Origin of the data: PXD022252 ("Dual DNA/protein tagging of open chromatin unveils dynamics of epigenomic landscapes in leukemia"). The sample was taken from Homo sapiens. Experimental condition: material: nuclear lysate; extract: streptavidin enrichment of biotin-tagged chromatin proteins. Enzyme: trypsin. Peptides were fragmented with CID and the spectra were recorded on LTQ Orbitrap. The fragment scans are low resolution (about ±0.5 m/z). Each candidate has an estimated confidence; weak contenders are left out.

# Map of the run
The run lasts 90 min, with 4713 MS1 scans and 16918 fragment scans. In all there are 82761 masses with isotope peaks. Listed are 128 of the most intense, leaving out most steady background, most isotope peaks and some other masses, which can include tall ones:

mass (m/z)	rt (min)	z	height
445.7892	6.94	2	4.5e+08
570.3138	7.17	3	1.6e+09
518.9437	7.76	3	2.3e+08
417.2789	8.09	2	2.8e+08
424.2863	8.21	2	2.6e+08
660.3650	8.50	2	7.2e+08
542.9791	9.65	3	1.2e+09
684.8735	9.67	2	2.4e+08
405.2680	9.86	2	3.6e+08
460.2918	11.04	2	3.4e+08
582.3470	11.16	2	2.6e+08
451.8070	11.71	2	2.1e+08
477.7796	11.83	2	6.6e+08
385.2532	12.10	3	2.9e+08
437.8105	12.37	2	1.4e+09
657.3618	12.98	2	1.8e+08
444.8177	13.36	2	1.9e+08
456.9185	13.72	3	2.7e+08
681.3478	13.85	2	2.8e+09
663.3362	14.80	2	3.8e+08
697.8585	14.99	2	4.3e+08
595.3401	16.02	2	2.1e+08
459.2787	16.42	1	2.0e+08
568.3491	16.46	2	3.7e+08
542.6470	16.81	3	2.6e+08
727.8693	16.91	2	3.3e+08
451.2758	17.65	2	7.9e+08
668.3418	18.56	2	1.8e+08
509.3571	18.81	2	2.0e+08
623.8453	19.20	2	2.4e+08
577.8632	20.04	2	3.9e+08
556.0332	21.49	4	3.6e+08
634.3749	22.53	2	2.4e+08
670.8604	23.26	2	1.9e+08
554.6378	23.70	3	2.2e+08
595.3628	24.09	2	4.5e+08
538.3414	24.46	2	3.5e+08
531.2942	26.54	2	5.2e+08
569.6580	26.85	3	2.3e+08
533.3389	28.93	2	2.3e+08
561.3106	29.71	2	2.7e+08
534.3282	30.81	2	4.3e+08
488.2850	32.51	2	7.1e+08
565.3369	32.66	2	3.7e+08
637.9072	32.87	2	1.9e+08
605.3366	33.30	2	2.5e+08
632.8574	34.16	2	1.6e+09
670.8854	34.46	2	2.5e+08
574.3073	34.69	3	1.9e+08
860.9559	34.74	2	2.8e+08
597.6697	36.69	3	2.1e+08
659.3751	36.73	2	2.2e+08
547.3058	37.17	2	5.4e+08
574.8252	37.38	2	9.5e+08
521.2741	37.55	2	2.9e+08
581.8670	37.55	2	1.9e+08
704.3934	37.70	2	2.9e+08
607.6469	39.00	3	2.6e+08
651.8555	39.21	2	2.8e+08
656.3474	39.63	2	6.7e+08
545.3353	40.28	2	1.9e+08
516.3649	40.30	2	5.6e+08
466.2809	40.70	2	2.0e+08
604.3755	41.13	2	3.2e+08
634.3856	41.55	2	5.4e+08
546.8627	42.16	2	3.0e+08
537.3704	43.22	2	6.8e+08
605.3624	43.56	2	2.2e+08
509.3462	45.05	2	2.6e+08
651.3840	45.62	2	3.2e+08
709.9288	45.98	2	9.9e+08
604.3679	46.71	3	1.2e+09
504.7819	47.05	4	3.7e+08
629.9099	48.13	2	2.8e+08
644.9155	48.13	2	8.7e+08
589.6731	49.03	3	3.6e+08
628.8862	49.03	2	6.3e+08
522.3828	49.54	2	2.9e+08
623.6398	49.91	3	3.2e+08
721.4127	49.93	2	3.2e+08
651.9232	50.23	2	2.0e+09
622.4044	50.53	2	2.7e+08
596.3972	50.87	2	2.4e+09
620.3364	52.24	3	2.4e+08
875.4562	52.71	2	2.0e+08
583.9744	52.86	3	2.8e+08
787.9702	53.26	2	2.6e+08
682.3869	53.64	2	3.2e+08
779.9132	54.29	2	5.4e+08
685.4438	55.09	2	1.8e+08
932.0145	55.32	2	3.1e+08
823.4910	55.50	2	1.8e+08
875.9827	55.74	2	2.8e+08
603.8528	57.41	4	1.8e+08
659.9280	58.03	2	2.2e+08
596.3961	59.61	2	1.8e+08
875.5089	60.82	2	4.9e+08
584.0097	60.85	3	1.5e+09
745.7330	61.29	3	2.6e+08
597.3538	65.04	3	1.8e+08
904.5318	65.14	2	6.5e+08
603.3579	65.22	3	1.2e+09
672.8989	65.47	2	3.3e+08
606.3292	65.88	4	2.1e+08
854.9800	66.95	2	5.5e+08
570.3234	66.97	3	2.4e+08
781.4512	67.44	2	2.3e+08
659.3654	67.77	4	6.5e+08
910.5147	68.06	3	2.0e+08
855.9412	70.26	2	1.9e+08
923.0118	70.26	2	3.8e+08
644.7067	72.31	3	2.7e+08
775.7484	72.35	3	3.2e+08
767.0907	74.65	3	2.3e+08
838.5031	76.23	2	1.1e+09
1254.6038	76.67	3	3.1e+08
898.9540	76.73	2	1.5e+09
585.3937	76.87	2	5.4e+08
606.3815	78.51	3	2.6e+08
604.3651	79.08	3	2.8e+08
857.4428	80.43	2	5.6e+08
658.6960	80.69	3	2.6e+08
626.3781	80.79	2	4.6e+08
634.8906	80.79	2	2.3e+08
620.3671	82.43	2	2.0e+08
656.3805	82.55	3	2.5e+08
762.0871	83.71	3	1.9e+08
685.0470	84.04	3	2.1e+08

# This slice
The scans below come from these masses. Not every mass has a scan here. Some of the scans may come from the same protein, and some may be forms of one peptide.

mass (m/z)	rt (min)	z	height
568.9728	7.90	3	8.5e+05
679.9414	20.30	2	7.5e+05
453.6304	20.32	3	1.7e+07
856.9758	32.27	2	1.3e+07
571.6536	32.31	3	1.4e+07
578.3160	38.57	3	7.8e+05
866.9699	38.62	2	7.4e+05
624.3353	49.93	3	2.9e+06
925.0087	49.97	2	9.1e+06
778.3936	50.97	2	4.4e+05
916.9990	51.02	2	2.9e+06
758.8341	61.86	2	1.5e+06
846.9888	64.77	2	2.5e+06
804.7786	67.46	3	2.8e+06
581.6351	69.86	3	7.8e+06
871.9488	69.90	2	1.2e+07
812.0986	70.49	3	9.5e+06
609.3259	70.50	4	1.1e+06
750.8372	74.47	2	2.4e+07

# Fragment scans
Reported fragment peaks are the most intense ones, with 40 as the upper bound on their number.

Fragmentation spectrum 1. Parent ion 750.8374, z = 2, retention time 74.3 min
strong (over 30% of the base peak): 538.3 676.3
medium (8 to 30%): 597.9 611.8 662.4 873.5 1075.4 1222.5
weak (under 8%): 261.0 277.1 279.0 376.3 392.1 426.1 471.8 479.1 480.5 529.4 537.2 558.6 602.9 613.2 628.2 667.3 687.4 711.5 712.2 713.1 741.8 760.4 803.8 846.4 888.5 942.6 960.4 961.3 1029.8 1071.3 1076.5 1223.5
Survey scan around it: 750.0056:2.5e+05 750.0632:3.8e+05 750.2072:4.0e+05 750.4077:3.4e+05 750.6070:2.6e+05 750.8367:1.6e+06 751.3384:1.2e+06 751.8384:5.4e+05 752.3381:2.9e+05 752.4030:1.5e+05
Assignments:
261.0: y2-H2O
279.0: y2
426.1: y3
538.3: b7^2
611.8: b8^2
613.2: b3
628.2: y5
676.3: b9^2
741.8: parent-H2O^2
760.4: b4
873.5: b5
960.4: b6
961.3: b6 13C
1075.4: b7
1076.5: b7 13C
1222.5: b8
1223.5: b8 13C
What it could be:
  [TMT6plex]-HMDFLSDFEM	99%
Protein: Protein IWS1 homolog (IWS1, Q96ST2)

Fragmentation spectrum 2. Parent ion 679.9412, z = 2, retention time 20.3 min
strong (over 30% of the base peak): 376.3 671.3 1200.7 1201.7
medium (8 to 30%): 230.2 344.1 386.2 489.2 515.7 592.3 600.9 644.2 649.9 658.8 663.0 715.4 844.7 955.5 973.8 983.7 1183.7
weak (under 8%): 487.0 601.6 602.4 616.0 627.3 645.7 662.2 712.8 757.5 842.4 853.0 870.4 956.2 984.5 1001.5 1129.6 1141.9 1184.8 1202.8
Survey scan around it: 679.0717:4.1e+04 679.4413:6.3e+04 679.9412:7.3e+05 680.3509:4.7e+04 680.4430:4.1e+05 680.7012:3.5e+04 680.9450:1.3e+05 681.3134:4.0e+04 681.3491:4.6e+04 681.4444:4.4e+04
Assignments:
376.3: y1
386.2: b1
489.2: y2
627.3: b3-NH3
644.2: b3
671.3: parent-H2O^2
715.4: y4
757.5: b4
844.7: y5
870.4: b5
955.5: y6-H2O or a6
973.8: y6
983.7: b6
984.5: b6 13C
What it could be:
  [TMT6plex]-REEIIIK[TMT6plex]	99%
Protein: Zinc finger CCCH domain-containing protein 13 (ZC3H13, Q5T200)

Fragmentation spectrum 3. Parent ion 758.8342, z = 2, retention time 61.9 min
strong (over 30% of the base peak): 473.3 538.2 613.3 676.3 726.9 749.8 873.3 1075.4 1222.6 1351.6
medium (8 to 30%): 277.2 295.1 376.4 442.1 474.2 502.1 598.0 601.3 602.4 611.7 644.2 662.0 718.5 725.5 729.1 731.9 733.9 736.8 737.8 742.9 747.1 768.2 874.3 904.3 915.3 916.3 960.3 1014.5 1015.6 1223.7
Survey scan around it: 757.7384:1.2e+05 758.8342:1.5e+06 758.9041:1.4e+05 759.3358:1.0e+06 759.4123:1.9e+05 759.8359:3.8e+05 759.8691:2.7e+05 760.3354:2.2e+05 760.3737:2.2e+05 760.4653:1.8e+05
Against scan 1, the neutral mass is about 15.99 Da heavier. Recurring here: scan 1's b3, b5, b6, b7, b7^2, b8, b8^2 and b9^2. Shifted by that mass: that scan's y2 to 295.1, y3 to 442.1, y5 to 644.2.
Assignments:
295.1: y2
442.1: y3
538.2: b7^2
611.7: b8^2
613.3: b3
644.2: y5
676.3: b9^2
749.8: parent-H2O^2
873.3: b5
874.3: b5 13C
904.3: y7
960.3: b6
1075.4: b7
1222.6: b8
1223.7: b8 13C
1351.6: b9
What it could be:
  [TMT6plex]-HMDFLSDFEM[Oxidation]	99%
Protein: Protein IWS1 homolog (IWS1, Q96ST2)

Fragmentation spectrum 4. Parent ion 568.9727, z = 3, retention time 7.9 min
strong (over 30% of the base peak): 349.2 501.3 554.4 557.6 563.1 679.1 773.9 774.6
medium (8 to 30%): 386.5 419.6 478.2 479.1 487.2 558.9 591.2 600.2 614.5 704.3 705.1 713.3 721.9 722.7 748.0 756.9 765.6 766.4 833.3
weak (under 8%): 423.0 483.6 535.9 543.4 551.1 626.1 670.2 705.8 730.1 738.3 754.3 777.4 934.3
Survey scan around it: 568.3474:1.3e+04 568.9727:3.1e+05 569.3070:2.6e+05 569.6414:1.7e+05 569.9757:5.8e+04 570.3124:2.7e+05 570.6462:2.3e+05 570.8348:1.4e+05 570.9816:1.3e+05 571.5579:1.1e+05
Assignments:
349.2: y3
386.5: b4^2
478.2: y4
501.3: b6^2
557.6: b7^2
563.1: parent-H2O^3
591.2: y5
614.5: b8^2
679.1: b9^2
704.3: y6
705.1: y6 13C
713.3: b10-H2O^2
722.7: b10^2
754.3: b4-NH3
756.9: b11-H2O^2
833.3: y7
934.3: y8
What it could be:
  [TMT6plex]-QREQTEILESSR	99%
Protein: Zinc finger CCCH domain-containing protein 13 (ZC3H13, Q5T200)

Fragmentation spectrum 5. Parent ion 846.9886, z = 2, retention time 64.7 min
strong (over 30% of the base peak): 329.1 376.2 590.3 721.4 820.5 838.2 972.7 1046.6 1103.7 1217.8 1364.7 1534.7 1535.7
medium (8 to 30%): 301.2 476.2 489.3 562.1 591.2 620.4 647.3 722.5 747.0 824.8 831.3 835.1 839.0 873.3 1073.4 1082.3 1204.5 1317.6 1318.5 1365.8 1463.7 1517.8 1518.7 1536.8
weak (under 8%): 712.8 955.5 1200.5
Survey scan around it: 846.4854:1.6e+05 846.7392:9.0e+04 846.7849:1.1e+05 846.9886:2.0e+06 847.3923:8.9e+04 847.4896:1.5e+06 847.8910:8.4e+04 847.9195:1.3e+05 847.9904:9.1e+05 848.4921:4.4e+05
Assignments:
301.2: a1
329.1: b1
376.2: y1
476.2: b2
489.3: y2
590.3: b3
591.2: b3 13C
620.4: y3
647.3: b4
721.4: y4
722.5: y4 13C
820.5: y5
838.2: parent-H2O^2
873.3: b6
955.5: b7-NH3
1046.6: y7
1073.4: b8
1103.7: y8
1200.5: y9-NH3
1204.5: b9
1217.8: y9
1317.6: b10
1318.5: b10 13C
1364.7: y10
1365.8: y10 13C
What it could be:
  [TMT6plex]-VFNGPEVTMLK[TMT6plex]	99%
Protein: Neutral alpha-glucosidase AB (GANAB, Q14697)

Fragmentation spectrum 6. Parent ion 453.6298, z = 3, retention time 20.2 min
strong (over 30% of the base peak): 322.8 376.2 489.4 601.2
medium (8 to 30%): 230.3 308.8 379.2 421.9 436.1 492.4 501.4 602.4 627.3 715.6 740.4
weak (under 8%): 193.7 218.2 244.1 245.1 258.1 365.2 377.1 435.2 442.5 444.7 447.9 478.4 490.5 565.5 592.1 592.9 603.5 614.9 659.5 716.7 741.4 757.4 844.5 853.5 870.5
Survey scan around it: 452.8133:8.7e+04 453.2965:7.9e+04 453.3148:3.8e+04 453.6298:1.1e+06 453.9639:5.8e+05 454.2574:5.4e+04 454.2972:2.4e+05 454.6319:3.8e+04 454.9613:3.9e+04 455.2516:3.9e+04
The same neutral mass as scan 2, in a different charge state and at about the same time. Recurring here: that scan's b4, b5, y1, y2, y4 and y5.
Assignments:
193.7: b1^2
258.1: b2^2
322.8: b3^2
376.2: y1
377.1: y1 13C
379.2: b4^2
436.1: b5^2
489.4: y2
490.5: y2 13C
492.4: b6^2
602.4: y3
603.5: y3 13C
627.3: b3-NH3
715.6: y4
716.7: y4 13C
740.4: b4-NH3
741.4: b4-NH3 13C
757.4: b4
844.5: y5
870.5: b5
What it could be:
  [TMT6plex]-REEIIIK[TMT6plex]	99%
Protein: Zinc finger CCCH domain-containing protein 13 (ZC3H13, Q5T200)

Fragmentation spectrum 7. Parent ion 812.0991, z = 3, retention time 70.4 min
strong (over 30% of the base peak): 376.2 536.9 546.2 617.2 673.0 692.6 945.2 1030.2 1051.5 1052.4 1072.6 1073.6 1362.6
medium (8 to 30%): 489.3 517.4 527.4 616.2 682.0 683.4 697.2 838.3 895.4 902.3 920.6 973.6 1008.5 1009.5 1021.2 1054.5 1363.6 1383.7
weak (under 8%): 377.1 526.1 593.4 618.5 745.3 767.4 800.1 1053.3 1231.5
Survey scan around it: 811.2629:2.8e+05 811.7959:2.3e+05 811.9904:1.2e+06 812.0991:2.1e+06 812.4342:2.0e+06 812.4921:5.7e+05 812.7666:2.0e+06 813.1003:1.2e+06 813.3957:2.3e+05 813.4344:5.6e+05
Assignments:
376.2: y1
377.1: y1 13C
489.3: y2
526.1: b7^2
536.9: y8^2
546.2: y3
593.4: y9^2
616.2: b9-H2O^2
617.2: b3
673.0: b10-H2O^2
682.0: b10^2
683.4: y11-H2O^2
692.6: y11^2
745.3: y5
902.3: b6-H2O
945.2: b15^2
973.6: b16^2
1021.2: b17-H2O^2
1030.2: b17^2
1051.5: b7
1052.4: b7 13C
1054.5: y8-H2O
1072.6: y8
1073.6: y8 13C
1231.5: b9-H2O
1362.6: b10
1363.6: b10 13C
1383.7: y11
What it could be:
  [TMT6plex]-WSNMATMPTLPETQAGIK[TMT6plex]	99%
Protein: RalA-binding protein 1 (RALBP1, Q15311)

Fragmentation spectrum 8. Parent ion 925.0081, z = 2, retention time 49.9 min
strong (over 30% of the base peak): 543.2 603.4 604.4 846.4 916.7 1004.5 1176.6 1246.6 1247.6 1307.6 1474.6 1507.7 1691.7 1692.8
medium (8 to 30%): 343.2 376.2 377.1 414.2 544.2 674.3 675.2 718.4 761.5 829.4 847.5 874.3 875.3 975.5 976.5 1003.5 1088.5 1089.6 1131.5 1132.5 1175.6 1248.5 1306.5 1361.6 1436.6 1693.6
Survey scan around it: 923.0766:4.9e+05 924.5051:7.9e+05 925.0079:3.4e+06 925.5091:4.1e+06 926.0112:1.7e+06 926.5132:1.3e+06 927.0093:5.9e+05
Assignments:
343.2: b1
376.2: y1
414.2: b2
543.2: b3
603.4: y3
604.4: y3 13C
674.3: b4
718.4: y4
761.5: b5
829.4: y5-NH3
846.4: y5
874.3: b6
975.5: y6
1003.5: b7
1088.5: y7
1131.5: b8
1175.6: y8
1246.6: b9
1306.5: y9
What it could be:
  [TMT6plex]-LAEMSLEQDNIK[TMT6plex]	99%
Protein: General transcription factor 3C polypeptide 3 (GTF3C3, Q9Y5Q9)

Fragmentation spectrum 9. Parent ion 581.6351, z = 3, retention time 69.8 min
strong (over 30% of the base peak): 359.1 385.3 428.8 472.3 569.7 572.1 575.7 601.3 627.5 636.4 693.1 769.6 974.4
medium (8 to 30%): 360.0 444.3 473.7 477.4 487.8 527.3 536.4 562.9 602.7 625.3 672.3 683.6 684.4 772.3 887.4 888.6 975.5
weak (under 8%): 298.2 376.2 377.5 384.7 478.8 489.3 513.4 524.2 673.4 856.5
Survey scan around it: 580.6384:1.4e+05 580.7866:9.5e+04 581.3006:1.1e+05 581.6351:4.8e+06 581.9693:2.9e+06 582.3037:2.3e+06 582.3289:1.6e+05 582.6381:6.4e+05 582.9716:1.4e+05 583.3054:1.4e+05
Assignments:
359.1: y3
360.0: y3 13C
376.2: y7-H2O^2
385.3: y7^2
428.8: y8^2
444.3: b5^2
472.3: y4
477.4: y9-H2O^2
478.8: b6-H2O^2
487.8: b6^2
524.2: b2
527.3: b7-H2O^2
536.4: b7^2
562.9: b8-H2O^2
572.1: b8^2
575.7: parent-H2O^3
601.3: y5
625.3: b3
627.5: b9-H2O^2
636.4: b9^2
672.3: y6
673.4: y6 13C
683.6: y12^2 or b10-H2O^2
693.1: b10^2
772.3: b4
856.5: y8
887.4: b5
888.6: b5 13C
974.4: b6
975.5: b6 13C
What it could be:
  [TMT6plex]-FFTFDSPAELPSR	99%
Protein: Torsin-4A (TOR4A, Q9NXH8)

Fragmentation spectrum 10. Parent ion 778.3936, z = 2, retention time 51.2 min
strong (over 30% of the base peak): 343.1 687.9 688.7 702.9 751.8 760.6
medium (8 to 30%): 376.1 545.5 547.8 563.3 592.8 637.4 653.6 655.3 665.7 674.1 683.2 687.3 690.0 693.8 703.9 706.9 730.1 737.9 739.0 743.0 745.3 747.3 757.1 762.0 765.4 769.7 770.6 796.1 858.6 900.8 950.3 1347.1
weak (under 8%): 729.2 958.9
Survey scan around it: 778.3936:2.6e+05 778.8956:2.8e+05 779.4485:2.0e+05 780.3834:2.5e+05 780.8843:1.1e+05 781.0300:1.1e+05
Assignments: -
What it could be: no reliable match

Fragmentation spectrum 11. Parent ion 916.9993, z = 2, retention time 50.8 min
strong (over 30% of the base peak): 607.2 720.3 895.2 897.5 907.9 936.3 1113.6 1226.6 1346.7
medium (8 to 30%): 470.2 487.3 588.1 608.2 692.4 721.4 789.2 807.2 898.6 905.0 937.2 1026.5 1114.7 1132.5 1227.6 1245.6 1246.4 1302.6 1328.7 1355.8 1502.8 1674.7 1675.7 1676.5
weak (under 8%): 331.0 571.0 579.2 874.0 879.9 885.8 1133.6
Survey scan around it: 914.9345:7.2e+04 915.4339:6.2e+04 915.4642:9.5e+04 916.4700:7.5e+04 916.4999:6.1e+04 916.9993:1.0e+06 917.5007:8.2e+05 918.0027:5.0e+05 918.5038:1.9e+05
Assignments:
331.0: b1
470.2: y4-NH3
487.3: y4
571.0: y5-NH3
579.2: a3
588.1: y5
607.2: b3
608.2: b3 13C
692.4: a4
720.3: b4
721.4: b4 13C
789.2: b5-H2O
807.2: b5
897.5: y8
898.6: y8 13C
907.9: parent-H2O^2
936.3: b6
937.2: b6 13C
1026.5: y9
1113.6: y10
1114.7: y10 13C
1132.5: b8
1133.6: b8 13C
1226.6: y11
1245.6: b9
1328.7: b10-H2O
1346.7: b10
1355.8: y12
1502.8: y13
What it could be:
  [TMT6plex]-TFEISEPVITPSQR	99%
Protein: Non-structural maintenance of chromosomes element 4 homolog A (NSMCE4A, Q9NXX6)

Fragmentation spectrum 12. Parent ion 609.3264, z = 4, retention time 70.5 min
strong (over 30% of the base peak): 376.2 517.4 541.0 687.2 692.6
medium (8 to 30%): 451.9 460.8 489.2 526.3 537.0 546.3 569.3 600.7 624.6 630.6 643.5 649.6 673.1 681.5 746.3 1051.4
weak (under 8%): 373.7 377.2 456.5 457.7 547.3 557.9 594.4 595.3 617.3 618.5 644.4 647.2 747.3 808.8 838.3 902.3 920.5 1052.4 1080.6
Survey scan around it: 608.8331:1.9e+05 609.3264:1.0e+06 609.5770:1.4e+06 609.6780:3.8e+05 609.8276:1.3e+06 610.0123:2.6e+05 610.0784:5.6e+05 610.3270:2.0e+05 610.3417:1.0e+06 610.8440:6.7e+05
The same neutral mass as scan 7, in a different charge state and at about the same time. Shared peaks include scan 7's b7, b7^2, y1, y2, y3, y8^2 and y11^2.
Assignments:
376.2: y1
377.2: y1 13C
460.8: b6^2
489.2: y2
526.3: b7^2
537.0: y8^2
546.3: y3
547.3: y3 13C
692.6: y11^2
902.3: b6-H2O
920.5: b6
1051.4: b7
1052.4: b7 13C
What it could be:
  [TMT6plex]-WSNMATMPTLPETQAGIK[TMT6plex]	99%
Protein: RalA-binding protein 1 (RALBP1, Q15311)

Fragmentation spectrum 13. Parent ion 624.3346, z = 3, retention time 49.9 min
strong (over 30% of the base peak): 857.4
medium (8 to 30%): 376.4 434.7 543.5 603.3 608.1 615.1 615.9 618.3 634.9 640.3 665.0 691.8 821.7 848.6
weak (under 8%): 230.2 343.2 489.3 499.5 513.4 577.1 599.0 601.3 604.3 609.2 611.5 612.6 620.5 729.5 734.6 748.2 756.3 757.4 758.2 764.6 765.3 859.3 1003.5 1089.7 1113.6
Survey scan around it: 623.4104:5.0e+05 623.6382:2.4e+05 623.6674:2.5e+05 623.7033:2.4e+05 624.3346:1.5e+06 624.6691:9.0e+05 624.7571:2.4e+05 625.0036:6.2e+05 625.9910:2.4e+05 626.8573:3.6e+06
Relative to scan 8, the neutral mass is about 21.98 Da heavier. Shared peaks include that scan's b1, b3, b7, y1 and y3.
Assignments:
343.2: b1
376.4: y1
434.7: y5^2
489.3: y2
499.5: y6^2
543.5: b3
603.3: y3
604.3: y3 13C
618.3: parent-H2O^3
634.9: b9^2
665.0: y9^2
691.8: b10^2
729.5: y10^2
1003.5: b7
1113.6: b8-H2O
What it could be:
  [TMT6plex]-LAEMSLEQDNIK[TMT6plex] and a sodium ion in place of a proton (+21.982 Da), position not fixed by the fragments	90%
Protein: General transcription factor 3C polypeptide 3 (GTF3C3, Q9Y5Q9)

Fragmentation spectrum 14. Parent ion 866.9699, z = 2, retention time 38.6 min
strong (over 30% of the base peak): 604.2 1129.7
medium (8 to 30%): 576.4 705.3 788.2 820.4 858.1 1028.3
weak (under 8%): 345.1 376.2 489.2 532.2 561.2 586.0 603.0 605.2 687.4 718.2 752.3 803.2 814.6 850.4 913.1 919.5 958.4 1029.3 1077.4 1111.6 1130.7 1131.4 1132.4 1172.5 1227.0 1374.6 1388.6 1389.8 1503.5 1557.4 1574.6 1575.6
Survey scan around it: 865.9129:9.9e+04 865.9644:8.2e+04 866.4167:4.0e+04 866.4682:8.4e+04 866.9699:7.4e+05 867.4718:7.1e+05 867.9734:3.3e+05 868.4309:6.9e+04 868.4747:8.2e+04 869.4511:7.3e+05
Assignments:
345.1: b1
376.2: y1
576.4: y3
586.0: b4-H2O
604.2: b4
605.2: b4 13C
687.4: y4-H2O
705.3: y4
820.4: y5
858.1: parent-H2O^2
919.5: y6
1028.3: b8
1029.3: b8 13C
1111.6: y8-H2O
1129.7: y8
1130.7: y8 13C
1388.6: y11
What it could be:
  [TMT6plex]-DSGDPLVDESLK[TMT6plex]	99%
Protein: General transcription factor II-I repeat domain-containing protein 1 (GTF2IRD1, Q9UHL9)

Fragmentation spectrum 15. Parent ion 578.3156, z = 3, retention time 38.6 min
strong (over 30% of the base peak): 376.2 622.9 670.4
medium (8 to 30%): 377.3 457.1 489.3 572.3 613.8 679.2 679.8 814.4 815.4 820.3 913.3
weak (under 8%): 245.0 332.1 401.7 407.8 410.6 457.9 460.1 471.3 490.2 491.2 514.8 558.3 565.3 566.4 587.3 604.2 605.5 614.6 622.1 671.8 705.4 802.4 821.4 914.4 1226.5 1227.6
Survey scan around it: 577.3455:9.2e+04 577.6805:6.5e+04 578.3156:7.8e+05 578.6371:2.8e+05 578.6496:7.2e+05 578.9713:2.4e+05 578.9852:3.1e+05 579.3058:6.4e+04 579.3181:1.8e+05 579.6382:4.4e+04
The same neutral mass as scan 14, at another charge and at about the same time. Shared peaks include scan 14's b4, y1, y4 and y5.
Assignments:
376.2: y1
377.3: y1 13C
407.8: b6^2
410.6: y5^2
457.1: b7^2
460.1: y6^2
489.3: y2 or b3
514.8: b8^2
558.3: y3-H2O
565.3: y8^2
572.3: parent-H2O^3
604.2: b4
613.8: b10-H2O^2 or y9-H2O^2
622.9: y9^2 or b10^2
670.4: b11-H2O^2
679.2: b11^2
705.4: y4
802.4: y5-H2O
814.4: b6
820.3: y5
821.4: y5 13C
913.3: b7
What it could be:
  [TMT6plex]-DSGDPLVDESLK[TMT6plex]	99%
Protein: General transcription factor II-I repeat domain-containing protein 1 (GTF2IRD1, Q9UHL9)

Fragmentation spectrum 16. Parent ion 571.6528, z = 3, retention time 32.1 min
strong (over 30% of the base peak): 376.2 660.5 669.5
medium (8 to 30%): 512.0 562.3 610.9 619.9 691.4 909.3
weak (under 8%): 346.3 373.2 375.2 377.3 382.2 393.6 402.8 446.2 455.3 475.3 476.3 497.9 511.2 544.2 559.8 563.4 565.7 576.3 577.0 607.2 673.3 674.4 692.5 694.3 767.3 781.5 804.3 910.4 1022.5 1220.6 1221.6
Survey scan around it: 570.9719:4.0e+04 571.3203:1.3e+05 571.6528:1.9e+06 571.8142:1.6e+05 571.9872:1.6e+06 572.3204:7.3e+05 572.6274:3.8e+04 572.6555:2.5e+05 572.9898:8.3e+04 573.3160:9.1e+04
Assignments:
376.2: y1
377.3: y1 13C
446.2: b6-H2O^2
455.3: b6^2
475.3: y2
476.3: y2 13C
512.0: b7^2
562.3: y3
563.4: y3 13C
565.7: parent-H2O^3
576.3: b8^2
607.2: b3
610.9: b9-H2O^2
619.9: b9^2
660.5: b10-H2O^2
669.5: b10^2
673.3: y4-H2O
674.4: y4-H2O 13C
691.4: y4
692.5: y4 13C
694.3: b4
909.3: b6
910.4: b6 13C
1022.5: b7
1220.6: b9-H2O
What it could be:
  [TMT6plex]-TFESSQIESVK[TMT6plex]	99%
Protein: Zinc finger CCCH domain-containing protein 13 (ZC3H13, Q5T200)

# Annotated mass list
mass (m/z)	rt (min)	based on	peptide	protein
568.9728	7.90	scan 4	[TMT6plex]-QREQTEILESSR	ZC3H13
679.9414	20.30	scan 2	[TMT6plex]-REEIIIK[TMT6plex]	ZC3H13
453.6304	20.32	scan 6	[TMT6plex]-REEIIIK[TMT6plex]	ZC3H13
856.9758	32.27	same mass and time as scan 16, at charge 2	[TMT6plex]-TFESSQIESVK[TMT6plex]	ZC3H13
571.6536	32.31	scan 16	[TMT6plex]-TFESSQIESVK[TMT6plex]	ZC3H13
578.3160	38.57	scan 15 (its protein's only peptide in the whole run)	[TMT6plex]-DSGDPLVDESLK[TMT6plex]	GTF2IRD1 (rests on one peptide)
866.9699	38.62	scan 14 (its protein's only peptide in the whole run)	[TMT6plex]-DSGDPLVDESLK[TMT6plex]	GTF2IRD1 (rests on one peptide)
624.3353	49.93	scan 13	[TMT6plex]-LAEMSLEQDNIK[TMT6plex] with a sodium ion in place of a proton (+21.982 Da) (unlocalised)	GTF3C3
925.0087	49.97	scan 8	[TMT6plex]-LAEMSLEQDNIK[TMT6plex]	GTF3C3
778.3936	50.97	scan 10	not assigned	-
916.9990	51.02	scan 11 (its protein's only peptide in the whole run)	[TMT6plex]-TFEISEPVITPSQR	NSMCE4A (rests on one peptide)
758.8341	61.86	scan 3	[TMT6plex]-HMDFLSDFEM[Oxidation]	IWS1
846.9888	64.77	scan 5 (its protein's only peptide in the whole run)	[TMT6plex]-VFNGPEVTMLK[TMT6plex]	GANAB (rests on one peptide)
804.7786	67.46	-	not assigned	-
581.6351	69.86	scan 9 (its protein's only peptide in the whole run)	[TMT6plex]-FFTFDSPAELPSR	TOR4A (rests on one peptide)
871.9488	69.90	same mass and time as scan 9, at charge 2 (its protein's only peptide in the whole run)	[TMT6plex]-FFTFDSPAELPSR	TOR4A (rests on one peptide)
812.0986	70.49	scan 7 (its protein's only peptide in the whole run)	[TMT6plex]-WSNMATMPTLPETQAGIK[TMT6plex]	RALBP1 (rests on one peptide)
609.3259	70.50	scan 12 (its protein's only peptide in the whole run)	[TMT6plex]-WSNMATMPTLPETQAGIK[TMT6plex]	RALBP1 (rests on one peptide)
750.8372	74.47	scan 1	[TMT6plex]-HMDFLSDFEM	IWS1

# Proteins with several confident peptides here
- Scans 2, 4, 6 and 16: 3 peptides of Zinc finger CCCH domain-containing protein 13 (ZC3H13, Q5T200). These scans cover residues 188-194, 920-931 and 1378-1388 of its 1668 residues.